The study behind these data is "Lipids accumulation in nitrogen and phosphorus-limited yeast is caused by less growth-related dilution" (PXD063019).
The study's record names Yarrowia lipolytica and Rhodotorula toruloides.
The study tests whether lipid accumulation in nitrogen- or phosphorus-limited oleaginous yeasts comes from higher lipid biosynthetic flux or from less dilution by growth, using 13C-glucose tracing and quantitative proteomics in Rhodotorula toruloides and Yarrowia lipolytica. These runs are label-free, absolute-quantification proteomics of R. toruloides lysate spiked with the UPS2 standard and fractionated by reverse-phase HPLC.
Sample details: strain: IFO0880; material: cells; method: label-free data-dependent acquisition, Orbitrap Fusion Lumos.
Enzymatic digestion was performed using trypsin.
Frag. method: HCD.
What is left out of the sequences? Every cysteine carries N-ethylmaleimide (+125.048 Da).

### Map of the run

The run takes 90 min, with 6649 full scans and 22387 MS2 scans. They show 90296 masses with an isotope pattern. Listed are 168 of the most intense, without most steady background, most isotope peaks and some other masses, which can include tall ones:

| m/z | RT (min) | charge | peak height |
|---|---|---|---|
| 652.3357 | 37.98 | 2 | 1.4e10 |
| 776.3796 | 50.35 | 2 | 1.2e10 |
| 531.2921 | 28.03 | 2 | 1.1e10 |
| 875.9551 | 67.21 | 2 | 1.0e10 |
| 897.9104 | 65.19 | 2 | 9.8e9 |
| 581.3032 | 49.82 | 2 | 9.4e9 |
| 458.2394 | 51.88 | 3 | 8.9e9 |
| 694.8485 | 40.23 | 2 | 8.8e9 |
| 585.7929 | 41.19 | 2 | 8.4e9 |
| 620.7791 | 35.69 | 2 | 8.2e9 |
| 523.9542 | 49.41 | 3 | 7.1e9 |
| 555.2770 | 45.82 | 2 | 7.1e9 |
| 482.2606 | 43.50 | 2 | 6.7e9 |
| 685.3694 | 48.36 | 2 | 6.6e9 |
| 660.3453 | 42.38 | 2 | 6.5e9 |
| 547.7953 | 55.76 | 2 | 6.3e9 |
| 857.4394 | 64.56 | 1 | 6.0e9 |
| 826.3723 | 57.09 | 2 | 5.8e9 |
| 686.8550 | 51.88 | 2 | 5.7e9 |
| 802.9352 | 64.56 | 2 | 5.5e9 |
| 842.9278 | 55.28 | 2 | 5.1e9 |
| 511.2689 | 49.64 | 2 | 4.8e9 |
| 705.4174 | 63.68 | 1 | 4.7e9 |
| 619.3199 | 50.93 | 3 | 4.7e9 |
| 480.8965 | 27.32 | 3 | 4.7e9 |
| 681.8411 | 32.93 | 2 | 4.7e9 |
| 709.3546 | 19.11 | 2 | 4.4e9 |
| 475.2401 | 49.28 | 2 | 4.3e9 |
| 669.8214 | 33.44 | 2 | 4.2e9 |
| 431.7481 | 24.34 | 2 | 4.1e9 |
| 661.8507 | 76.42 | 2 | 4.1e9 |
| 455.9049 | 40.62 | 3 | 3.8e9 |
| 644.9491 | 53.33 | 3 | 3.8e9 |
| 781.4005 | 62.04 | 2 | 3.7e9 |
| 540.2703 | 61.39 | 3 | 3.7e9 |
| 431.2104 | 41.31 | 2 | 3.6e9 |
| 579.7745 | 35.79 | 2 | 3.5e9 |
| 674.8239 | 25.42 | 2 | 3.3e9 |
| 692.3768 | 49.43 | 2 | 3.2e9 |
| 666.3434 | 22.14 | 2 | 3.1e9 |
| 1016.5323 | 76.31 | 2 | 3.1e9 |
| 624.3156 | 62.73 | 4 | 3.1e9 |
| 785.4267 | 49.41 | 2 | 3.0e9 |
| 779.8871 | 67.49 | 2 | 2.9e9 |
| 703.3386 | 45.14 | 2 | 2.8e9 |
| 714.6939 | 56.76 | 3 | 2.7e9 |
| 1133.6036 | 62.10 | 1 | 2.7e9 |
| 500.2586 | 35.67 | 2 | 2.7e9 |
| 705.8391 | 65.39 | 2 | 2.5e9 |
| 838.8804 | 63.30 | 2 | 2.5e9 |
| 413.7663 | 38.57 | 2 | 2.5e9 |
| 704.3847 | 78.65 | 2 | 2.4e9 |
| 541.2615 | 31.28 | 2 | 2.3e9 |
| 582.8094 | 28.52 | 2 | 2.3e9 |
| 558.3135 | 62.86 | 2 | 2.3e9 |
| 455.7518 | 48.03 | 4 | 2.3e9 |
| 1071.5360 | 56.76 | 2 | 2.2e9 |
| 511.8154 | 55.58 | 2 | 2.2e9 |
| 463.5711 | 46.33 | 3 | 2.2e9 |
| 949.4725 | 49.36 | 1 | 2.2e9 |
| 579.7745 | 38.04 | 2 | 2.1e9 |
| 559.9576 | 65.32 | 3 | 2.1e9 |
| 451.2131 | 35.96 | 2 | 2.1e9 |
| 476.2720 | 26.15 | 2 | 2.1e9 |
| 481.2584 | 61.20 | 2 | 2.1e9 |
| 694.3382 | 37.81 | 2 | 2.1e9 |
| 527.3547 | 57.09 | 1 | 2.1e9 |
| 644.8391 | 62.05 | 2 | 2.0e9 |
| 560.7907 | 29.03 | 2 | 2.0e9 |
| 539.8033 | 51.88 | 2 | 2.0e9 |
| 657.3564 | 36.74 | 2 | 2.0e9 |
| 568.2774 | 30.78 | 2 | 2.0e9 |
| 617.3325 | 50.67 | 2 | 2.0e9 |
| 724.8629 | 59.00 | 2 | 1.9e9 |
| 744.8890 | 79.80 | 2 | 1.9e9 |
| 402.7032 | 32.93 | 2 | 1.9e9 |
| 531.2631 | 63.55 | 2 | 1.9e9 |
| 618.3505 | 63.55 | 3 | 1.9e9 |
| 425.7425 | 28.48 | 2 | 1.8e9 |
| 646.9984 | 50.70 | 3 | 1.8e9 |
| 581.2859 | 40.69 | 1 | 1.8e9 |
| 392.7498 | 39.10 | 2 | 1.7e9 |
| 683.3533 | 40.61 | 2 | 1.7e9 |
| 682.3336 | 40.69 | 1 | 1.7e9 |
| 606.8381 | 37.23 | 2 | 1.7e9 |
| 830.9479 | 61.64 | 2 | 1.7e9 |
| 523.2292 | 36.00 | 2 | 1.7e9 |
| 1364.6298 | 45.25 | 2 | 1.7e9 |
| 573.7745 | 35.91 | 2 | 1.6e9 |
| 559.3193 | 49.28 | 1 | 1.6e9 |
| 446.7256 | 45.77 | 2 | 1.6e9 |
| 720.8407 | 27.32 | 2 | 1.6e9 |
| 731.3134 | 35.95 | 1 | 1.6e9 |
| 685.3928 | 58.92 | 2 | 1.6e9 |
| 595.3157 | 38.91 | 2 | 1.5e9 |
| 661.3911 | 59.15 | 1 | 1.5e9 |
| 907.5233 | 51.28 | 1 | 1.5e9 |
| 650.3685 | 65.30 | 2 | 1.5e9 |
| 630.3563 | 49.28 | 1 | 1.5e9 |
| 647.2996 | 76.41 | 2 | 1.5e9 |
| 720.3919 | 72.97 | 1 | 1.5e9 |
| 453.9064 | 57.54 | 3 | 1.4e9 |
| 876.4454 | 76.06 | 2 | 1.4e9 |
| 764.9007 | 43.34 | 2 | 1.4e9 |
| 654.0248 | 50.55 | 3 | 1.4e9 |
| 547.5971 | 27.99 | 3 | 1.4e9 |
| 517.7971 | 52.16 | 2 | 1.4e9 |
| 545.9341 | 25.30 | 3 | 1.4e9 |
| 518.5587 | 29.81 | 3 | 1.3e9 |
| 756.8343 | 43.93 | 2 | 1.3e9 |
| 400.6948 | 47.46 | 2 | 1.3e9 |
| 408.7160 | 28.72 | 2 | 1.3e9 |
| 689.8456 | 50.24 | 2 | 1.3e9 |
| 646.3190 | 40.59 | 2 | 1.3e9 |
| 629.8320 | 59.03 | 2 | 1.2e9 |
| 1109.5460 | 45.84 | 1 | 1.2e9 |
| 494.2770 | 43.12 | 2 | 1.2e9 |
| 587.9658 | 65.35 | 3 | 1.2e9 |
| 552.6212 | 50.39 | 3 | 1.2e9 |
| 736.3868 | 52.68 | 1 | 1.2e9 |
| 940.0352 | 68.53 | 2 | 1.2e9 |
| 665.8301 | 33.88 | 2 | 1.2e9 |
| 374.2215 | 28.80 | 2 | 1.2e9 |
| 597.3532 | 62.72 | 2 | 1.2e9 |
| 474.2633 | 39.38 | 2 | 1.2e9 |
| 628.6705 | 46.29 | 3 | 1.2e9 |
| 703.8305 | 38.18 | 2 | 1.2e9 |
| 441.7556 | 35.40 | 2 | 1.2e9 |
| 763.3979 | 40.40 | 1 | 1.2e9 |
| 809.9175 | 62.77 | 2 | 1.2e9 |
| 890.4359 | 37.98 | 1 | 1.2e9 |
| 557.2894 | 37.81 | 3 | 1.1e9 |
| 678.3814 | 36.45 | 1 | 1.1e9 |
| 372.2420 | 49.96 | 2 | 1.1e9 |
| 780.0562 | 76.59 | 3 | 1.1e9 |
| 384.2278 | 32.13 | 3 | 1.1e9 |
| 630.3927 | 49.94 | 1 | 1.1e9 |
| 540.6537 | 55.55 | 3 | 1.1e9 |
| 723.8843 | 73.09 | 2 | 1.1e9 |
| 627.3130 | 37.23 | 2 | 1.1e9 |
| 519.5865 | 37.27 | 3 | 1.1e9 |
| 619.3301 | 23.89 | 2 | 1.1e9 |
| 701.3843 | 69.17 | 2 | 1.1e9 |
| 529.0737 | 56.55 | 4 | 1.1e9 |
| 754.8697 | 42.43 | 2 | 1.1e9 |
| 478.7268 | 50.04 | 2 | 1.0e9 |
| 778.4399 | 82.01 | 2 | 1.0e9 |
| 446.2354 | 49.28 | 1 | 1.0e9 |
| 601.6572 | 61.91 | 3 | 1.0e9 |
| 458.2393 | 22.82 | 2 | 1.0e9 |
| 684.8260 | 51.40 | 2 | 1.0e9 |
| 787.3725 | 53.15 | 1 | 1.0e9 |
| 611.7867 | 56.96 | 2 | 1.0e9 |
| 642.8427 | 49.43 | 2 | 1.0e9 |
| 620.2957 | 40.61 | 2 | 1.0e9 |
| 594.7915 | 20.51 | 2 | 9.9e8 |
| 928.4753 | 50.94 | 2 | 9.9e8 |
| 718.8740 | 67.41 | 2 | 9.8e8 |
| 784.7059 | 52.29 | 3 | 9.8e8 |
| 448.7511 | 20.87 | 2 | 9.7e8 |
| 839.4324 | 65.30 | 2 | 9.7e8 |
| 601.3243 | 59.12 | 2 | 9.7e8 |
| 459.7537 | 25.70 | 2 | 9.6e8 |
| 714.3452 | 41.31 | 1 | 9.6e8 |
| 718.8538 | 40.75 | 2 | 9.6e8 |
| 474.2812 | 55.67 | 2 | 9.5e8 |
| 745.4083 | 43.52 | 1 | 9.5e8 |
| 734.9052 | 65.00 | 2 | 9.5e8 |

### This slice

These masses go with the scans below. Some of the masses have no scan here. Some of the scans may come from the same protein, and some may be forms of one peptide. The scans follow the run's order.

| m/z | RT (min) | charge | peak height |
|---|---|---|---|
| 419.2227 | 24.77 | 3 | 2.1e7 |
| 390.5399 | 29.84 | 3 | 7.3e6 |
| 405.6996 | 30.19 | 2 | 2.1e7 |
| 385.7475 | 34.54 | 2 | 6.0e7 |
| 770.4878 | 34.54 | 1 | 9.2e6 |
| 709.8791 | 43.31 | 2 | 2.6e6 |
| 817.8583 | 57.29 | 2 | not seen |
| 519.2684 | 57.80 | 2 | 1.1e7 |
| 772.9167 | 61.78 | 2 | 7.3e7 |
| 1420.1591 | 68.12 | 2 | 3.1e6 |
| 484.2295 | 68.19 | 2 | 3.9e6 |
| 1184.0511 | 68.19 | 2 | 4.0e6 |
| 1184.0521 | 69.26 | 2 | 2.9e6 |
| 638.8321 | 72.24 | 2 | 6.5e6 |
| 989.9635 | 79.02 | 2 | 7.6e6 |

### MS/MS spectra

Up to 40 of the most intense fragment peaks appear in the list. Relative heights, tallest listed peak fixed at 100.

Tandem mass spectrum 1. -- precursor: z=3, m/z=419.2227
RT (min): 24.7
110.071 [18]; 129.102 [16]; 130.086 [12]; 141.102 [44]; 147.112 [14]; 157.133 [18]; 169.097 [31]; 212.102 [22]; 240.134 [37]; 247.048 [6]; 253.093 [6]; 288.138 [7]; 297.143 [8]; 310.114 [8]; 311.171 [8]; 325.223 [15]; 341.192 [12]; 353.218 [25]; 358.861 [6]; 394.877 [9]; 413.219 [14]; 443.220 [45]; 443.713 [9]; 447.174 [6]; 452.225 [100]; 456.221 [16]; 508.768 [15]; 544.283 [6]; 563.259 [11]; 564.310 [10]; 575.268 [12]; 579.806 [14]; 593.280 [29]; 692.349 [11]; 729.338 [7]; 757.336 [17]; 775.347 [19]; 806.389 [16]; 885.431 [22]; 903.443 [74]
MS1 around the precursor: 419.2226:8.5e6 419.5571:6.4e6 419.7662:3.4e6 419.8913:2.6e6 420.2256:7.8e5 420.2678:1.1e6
Peptide matches: unassigned

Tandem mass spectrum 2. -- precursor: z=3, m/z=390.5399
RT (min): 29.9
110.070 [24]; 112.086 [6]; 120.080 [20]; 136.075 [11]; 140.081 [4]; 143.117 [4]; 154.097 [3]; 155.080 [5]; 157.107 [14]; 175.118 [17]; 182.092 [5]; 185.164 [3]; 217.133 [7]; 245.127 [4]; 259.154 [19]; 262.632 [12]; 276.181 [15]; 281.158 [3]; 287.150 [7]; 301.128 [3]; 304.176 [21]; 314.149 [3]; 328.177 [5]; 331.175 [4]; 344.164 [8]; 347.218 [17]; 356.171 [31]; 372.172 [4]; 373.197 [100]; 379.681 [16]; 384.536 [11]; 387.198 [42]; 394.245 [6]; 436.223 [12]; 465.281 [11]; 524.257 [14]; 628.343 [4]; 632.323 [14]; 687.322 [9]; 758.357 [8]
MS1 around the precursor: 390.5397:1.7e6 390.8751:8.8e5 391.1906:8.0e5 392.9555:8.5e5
Peptide matches:
1. QAVLAYHPDR (99%)
Source protein: Uncharacterized protein (AAT19DRAFT_14566, A0A2T0A883)
Ions assigned: 110.070 is imm. H, 112.086 is imm. R-NH3, 136.075 is imm. Y, 157.107 is y1-H2O, 175.118 is y1, 182.092 is b2-H2O, 262.632 is y4 2+, 281.158 is b3-H2O, 301.128 is int. YH, 344.164 is y5 2+, 379.681 is y6 2+, 384.536 is prec-H2O 3+, 387.198 is y3, 394.245 is b4-H2O, 436.223 is y7 2+, 465.281 is b5-H2O, 524.257 is y4, 628.343 is b6-H2O, 687.322 is y5, 758.357 is y6

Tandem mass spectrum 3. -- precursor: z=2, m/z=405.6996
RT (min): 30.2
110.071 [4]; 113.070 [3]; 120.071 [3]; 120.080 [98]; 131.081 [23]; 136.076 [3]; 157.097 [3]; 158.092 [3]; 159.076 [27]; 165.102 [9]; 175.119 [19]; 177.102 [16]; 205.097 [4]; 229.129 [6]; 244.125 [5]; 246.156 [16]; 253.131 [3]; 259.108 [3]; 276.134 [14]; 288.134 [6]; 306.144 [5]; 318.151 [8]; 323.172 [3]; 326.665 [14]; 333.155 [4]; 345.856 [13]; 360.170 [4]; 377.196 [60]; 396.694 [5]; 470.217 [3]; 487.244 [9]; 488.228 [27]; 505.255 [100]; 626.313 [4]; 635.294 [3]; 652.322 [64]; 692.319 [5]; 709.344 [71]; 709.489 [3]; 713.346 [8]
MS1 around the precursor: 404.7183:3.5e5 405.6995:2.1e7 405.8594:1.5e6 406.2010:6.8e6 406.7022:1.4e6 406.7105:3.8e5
Peptide matches:
1. TGFQMAR (99%)
Source protein: BY PROTMAP: gi|342319412|gb|EGU11361.1| Glycosyltransferase family 69 protein [Rhodotorula glutinis ATCC 204091] (FGENESH: predicted gene_8.444, A0A0K3CIE2)
Ions assigned: 120.080 is imm. F, 131.081 is a2, 158.092 is y1-NH3, 159.076 is b2, 175.119 is y1, 177.102 is int. GF-CO, 205.097 is int. GF, 229.129 is y2-NH3, 246.156 is y2, 253.131 is y4 2+, 276.134 is int. FQ, 288.134 is b3-H2O, 306.144 is b3, 318.151 is y5-NH3 2+, 326.665 is y5 2+, 333.155 is int. GFQ, 360.170 is y3-NH3, 377.196 is y3, 396.694 is prec-H2O 2+, 487.244 is y4-H2O, 488.228 is y4-NH3, 505.255 is y4, 635.294 is y5-NH3, 652.322 is y5, 692.319 is y6-NH3, 709.344 is y6

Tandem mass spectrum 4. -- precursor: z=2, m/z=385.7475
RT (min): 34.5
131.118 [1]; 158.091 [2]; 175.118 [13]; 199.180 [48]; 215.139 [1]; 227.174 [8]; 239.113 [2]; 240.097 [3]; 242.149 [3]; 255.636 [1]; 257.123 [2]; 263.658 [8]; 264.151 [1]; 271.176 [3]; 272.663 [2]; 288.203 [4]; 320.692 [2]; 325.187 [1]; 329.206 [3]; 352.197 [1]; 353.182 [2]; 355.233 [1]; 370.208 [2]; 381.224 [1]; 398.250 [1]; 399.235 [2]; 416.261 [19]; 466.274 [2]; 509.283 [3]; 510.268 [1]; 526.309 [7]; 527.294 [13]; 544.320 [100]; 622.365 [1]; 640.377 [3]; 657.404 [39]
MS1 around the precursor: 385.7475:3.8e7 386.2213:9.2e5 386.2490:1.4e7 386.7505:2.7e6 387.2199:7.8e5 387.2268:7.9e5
Peptide matches:
1. LLGAQIR (98%)
Source protein: Monooxygenase (Rt10032_c17g5831, A0A511KQM2)
Ions assigned: 158.091 is y1-NH3, 175.118 is y1, 199.180 is a2, 227.174 is b2, 242.149 is int. QI, 257.123 is int. GAQ, 264.151 is y5-NH3 2+, 271.176 is y2-NH3, 272.663 is y5 2+, 288.203 is y2, 320.692 is y6-NH3 2+, 329.206 is y6 2+, 355.233 is b4, 370.208 is int. LGAQ, 398.250 is y3-H2O, 399.235 is y3-NH3, 416.261 is y3, 527.294 is y5-NH3, 544.320 is y5, 640.377 is y6-NH3, 657.404 is y6

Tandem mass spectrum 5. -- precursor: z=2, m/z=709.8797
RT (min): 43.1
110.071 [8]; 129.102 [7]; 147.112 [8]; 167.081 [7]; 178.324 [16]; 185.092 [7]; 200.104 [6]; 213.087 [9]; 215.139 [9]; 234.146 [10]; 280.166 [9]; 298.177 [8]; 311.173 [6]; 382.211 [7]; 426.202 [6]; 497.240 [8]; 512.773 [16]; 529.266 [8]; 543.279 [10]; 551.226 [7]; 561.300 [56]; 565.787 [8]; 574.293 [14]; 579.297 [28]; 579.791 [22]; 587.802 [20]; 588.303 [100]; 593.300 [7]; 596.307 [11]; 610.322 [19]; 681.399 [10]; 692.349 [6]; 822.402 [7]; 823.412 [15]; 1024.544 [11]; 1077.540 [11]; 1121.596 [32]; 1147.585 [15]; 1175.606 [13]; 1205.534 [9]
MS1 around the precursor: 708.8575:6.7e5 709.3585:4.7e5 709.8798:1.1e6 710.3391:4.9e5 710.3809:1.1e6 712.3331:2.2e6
Peptide matches: not identified

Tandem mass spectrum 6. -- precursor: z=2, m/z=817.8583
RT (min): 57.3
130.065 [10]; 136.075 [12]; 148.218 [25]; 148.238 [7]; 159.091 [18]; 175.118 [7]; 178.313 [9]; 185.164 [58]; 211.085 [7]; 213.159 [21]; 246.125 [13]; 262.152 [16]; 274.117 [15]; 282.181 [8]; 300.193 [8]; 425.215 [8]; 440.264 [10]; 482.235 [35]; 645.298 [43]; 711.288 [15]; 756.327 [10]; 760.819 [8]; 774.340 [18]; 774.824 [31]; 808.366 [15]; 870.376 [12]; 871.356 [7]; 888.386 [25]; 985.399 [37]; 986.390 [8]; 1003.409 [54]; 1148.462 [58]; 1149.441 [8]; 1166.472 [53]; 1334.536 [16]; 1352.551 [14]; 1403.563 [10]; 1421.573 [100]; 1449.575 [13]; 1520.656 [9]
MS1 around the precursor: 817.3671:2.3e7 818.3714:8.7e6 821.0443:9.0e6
Peptide matches: no confident match

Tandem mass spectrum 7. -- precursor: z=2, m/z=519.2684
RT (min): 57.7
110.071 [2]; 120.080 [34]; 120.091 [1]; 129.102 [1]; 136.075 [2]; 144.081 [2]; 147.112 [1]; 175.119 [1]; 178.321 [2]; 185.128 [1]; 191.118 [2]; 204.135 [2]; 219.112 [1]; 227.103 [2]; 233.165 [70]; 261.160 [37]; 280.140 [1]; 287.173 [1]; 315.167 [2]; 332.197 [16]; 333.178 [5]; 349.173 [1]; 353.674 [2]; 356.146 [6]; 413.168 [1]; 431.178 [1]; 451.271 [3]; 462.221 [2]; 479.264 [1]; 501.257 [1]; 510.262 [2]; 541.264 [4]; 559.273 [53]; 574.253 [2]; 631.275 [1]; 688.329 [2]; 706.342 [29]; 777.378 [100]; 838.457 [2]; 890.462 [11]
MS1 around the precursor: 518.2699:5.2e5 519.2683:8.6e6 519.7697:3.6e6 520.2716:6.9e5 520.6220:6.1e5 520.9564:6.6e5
Peptide matches:
1. FLAFPEEGK (99%)
Source protein: lactoylglutathione lyase (RHTO0S_06e06810g, A0A061AX78)
Ions assigned: 120.080 is imm. F, 129.102 is y1-H2O, 147.112 is y1, 185.128 is int. LA, 191.118 is int. AF-CO, 204.135 is y2, 219.112 is int. AF, 227.103 is int. PE, 233.165 is a2, 261.160 is b2, 280.140 is y5 2+, 315.167 is y3-H2O, 332.197 is b3, 333.178 is y3, 353.674 is y6 2+, 356.146 is int. PEE, 413.168 is int. PEEG, 451.271 is a4, 462.221 is y4, 479.264 is b4, 510.262 is prec-H2O 2+, 541.264 is y5-H2O, 559.273 is y5, 688.329 is y6-H2O, 706.342 is y6, 777.378 is y7, 890.462 is y8

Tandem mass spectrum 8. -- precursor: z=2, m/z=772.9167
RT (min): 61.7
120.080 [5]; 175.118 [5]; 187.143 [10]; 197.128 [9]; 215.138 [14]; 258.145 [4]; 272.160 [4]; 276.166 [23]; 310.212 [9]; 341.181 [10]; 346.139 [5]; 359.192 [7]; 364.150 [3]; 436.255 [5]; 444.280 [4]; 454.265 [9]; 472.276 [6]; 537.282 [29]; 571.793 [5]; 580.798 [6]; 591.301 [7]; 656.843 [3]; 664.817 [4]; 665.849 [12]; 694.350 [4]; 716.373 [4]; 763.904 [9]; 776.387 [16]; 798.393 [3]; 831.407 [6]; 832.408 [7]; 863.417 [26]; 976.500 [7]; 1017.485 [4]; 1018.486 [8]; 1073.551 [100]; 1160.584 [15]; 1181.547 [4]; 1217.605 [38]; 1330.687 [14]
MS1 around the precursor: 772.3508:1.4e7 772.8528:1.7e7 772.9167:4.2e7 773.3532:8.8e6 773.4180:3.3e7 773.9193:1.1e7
Peptide matches:
1. ITLGSPLSGQSLDTR (99%)
Source protein: BY PROTMAP: gi|342319412|gb|EGU11361.1| Glycosyltransferase family 69 protein [Rhodotorula glutinis ATCC 204091] (FGENESH: predicted gene_8.444, A0A0K3CIE2)
Ions assigned: 175.118 is y1, 187.143 is a2, 197.128 is b2-H2O, 215.138 is b2, 258.145 is int. LGS, 272.160 is int. TLG, 276.166 is y2, 310.212 is b3-H2O, 359.192 is int. TLGS, 444.280 is a5, 454.265 is b5-H2O, 472.276 is b5, 537.282 is y10 2+, 571.793 is y11-H2O 2+, 580.798 is y11 2+, 591.301 is y5, 656.843 is y13-H2O 2+, 665.849 is y13 2+, 716.373 is y14 2+, 763.904 is prec-H2O 2+, 776.387 is y7, 863.417 is y8, 976.500 is y9, 1073.551 is y10, 1160.584 is y11, 1217.605 is y12, 1330.687 is y13
Probable second peptide in the scan: DTFYWHQLYDR (2+, m/z 772.35): 364.150 is b3, 694.350 is y5, 831.407 is y6, 1017.485 is y7

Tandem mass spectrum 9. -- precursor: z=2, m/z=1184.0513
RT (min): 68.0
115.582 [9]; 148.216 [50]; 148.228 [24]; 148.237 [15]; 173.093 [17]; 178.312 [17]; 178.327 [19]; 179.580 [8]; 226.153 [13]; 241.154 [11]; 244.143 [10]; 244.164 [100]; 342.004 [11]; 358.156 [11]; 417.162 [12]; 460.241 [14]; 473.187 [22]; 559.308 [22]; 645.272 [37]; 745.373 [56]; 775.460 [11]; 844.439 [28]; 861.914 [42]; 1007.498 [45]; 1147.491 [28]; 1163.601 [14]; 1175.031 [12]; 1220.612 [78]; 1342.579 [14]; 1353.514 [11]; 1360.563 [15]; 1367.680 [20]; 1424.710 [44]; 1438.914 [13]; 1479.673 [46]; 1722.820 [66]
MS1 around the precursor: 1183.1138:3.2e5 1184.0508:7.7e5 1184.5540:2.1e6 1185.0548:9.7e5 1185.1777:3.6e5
Peptide matches:
1. TAIDEDPSNGFGGVYVGEVTDPK (99%)
Source protein: Thiamine diphosphate-binding fold (AAT19DRAFT_15791, A0A2T0A4U6)
Ions assigned: 173.093 is b2, 226.153 is y2-H2O, 244.164 is y2, 460.241 is y4, 473.187 is int. IDED, 559.308 is y5, 645.272 is b6, 745.373 is y7, 844.439 is y8, 861.914 is y17 2+, 1007.498 is y9, 1147.491 is b11, 1163.601 is y11, 1175.031 is prec-H2O 2+, 1220.612 is y12, 1342.579 is b14-H2O, 1367.680 is y13, 1424.710 is y14, 1722.820 is y17

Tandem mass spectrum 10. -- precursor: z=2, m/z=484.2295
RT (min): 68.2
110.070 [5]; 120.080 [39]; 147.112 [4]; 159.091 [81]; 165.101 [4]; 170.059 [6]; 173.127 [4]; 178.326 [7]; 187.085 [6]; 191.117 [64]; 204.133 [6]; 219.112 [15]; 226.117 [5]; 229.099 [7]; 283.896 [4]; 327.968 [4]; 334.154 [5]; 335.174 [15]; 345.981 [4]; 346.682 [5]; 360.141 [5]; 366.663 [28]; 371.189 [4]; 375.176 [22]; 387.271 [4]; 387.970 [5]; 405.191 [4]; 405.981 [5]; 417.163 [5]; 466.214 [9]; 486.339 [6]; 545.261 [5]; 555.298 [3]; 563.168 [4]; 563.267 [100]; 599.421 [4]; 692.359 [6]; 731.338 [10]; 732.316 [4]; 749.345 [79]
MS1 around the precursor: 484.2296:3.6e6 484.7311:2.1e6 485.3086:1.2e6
Peptide matches:
1. AFWPMMGK (99%)
Source protein: Thiamine diphosphate-binding fold (AAT19DRAFT_15791, A0A2T0A4U6)
Ions assigned: 120.080 is imm. F, 147.112 is y1, 159.091 is imm. W, 191.117 is a2, 204.133 is y2, 219.112 is b2, 229.099 is int. PM, 334.154 is int. FW, 335.174 is y3, 360.141 is int. PMM, 366.663 is y6-NH3 2+, 375.176 is y6 2+, 405.191 is b3, 417.163 is int. PMMG, 466.214 is y4, 563.267 is y5, 732.316 is y6-NH3, 749.345 is y6

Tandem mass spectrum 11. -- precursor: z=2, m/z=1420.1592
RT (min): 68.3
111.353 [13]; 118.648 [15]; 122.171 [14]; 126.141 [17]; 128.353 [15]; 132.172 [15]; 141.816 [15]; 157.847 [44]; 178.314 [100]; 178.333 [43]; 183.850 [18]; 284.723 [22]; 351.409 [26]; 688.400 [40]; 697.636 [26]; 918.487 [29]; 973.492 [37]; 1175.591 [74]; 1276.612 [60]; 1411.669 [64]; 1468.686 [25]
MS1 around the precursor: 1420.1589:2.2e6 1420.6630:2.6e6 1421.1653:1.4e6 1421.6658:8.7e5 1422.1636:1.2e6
Peptide matches: unassigned

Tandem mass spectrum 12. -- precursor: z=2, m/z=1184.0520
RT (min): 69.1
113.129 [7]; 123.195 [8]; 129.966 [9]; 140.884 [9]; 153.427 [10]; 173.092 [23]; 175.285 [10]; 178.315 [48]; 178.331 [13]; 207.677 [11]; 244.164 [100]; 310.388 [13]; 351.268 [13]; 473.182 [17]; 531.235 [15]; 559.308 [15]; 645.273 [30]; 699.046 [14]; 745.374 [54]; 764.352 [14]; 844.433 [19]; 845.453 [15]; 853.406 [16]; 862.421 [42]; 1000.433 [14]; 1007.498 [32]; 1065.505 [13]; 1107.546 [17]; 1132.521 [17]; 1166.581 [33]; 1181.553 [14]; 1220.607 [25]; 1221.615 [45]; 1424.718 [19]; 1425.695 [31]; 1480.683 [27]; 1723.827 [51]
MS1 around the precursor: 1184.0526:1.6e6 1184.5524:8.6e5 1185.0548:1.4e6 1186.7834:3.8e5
Same precursor as scan 9. The peaks in common include that scan's b6, y2, y5, y7, y8, y9, y12 and y14.
Peptide matches:
1. TAIDEDPSNGFGGVYVGEVTDPK (90%)
Source protein: Thiamine diphosphate-binding fold (AAT19DRAFT_15791, A0A2T0A4U6)
Ions assigned: 173.092 is b2, 244.164 is y2, 559.308 is y5, 645.273 is b6, 745.374 is y7, 844.433 is y8, 853.406 is y17-NH3 2+, 1000.433 is b10, 1007.498 is y9, 1220.607 is y12, 1424.718 is y14

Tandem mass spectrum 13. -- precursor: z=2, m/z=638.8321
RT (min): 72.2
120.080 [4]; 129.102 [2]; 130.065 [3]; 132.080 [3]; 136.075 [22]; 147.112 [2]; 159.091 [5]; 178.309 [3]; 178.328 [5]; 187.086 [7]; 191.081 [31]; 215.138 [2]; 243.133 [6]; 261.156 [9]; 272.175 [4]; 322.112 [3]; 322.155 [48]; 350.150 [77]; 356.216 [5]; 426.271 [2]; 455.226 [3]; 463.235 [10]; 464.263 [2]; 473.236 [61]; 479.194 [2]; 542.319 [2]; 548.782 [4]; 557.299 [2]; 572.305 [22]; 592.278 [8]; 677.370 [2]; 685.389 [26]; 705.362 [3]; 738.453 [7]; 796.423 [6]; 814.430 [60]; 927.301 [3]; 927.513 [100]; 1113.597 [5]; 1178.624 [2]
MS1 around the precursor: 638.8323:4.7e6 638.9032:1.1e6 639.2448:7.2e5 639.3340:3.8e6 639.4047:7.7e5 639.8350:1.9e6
Peptide matches:
1. YWIEIVPN[Deamidated]GGK (98%)
Source protein: lactoylglutathione lyase (RHTO0S_06e06810g, A0A061AX78)
Ions assigned: 129.102 is y1-H2O, 136.075 is imm. Y, 147.112 is y1, 159.091 is imm. W, 215.138 is int. IE-CO, 243.133 is int. IE, 261.156 is y3, 322.155 is a2, 350.150 is b2, 356.216 is int. IEI, 463.235 is b3, 464.263 is y9 2+, 473.236 is y5, 548.782 is y10-NH3 2+, 557.299 is y10 2+, 572.305 is y6, 592.278 is b4, 677.370 is a5, 685.389 is y7, 705.362 is b5, 796.423 is y8-H2O, 814.430 is y8, 927.513 is y9, 1113.597 is y10

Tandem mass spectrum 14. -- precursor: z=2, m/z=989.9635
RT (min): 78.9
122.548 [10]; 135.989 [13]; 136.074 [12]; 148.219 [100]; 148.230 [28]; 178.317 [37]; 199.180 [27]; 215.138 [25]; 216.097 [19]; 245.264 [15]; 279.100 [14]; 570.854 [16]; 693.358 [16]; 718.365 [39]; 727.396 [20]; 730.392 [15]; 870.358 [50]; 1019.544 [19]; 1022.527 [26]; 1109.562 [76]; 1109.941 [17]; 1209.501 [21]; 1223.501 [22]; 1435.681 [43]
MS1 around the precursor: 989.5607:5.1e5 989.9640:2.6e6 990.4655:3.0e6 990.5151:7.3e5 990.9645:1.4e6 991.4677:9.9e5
Peptide matches:
1. ILGMELVHESPGGDFTNY (60%)
2. none of these (40%)
Source protein: lactoylglutathione lyase (RHTO0S_06e06810g, A0A061AX78), if the peptide is right
Ions assigned: 136.074 is imm. Y, 199.180 is a2, 279.100 is y2-NH3, 870.358 is y8, 1022.527 is b9, 1109.562 is b10, 1223.501 is y11, 1435.681 is b14

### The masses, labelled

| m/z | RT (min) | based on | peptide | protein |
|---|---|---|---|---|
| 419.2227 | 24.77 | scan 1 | unassigned | - |
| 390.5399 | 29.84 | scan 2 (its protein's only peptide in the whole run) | QAVLAYHPDR | Uncharacterized protein (A0A2T0A883) (rests on one peptide) |
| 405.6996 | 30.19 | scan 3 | TGFQMAR | BY PROTMAP: gi|342319412|gb|EGU11361.1| Glycosyltransferase family 69 protein [Rhodotorula glutinis ATCC 204091] (A0A0K3CIE2) |
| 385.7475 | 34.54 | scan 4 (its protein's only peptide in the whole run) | LLGAQIR | Monooxygenase (A0A511KQM2) (rests on one peptide) |
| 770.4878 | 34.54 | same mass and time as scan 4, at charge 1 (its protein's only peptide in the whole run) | LLGAQIR | Monooxygenase (A0A511KQM2) (rests on one peptide) |
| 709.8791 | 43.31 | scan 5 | unassigned | - |
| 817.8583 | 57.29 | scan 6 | unassigned | - |
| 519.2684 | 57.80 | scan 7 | FLAFPEEGK | lactoylglutathione lyase (A0A061AX78) |
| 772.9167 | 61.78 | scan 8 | ITLGSPLSGQSLDTR | BY PROTMAP: gi|342319412|gb|EGU11361.1| Glycosyltransferase family 69 protein [Rhodotorula glutinis ATCC 204091] (A0A0K3CIE2) |
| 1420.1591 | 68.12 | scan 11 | unassigned | - |
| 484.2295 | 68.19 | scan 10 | AFWPMMGK | Thiamine diphosphate-binding fold (A0A2T0A4U6) |
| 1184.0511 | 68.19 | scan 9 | TAIDEDPSNGFGGVYVGEVTDPK | Thiamine diphosphate-binding fold (A0A2T0A4U6) |
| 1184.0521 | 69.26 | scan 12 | TAIDEDPSNGFGGVYVGEVTDPK | Thiamine diphosphate-binding fold (A0A2T0A4U6) |
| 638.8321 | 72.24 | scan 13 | YWIEIVPN[Deamidated]GGK | lactoylglutathione lyase (A0A061AX78) |
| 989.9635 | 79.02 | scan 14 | ILGMELVHESPGGDFTNY (uncertain) | lactoylglutathione lyase (A0A061AX78), if the peptide is right |

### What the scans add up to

- Scans 3 and 8: 2 peptides of BY PROTMAP: gi|342319412|gb|EGU11361.1| Glycosyltransferase family 69 protein [Rhodotorula glutinis ATCC 204091] (FGENESH: predicted gene_8.444, A0A0K3CIE2). These scans cover residues 584-598 and 1372-1378 of its 1387 residues.
- Scans 7 and 13: 2 peptides of lactoylglutathione lyase (RHTO0S_06e06810g, A0A061AX78). These scans cover residues 35-43 and 134-144 of its 155 residues. Scan 14 may belong here too.
- Scans 9, 10 and 12: 2 peptides of Thiamine diphosphate-binding fold (AAT19DRAFT_15791, A0A2T0A4U6). These scans cover residues 367-389 and 487-494 of its 684 residues.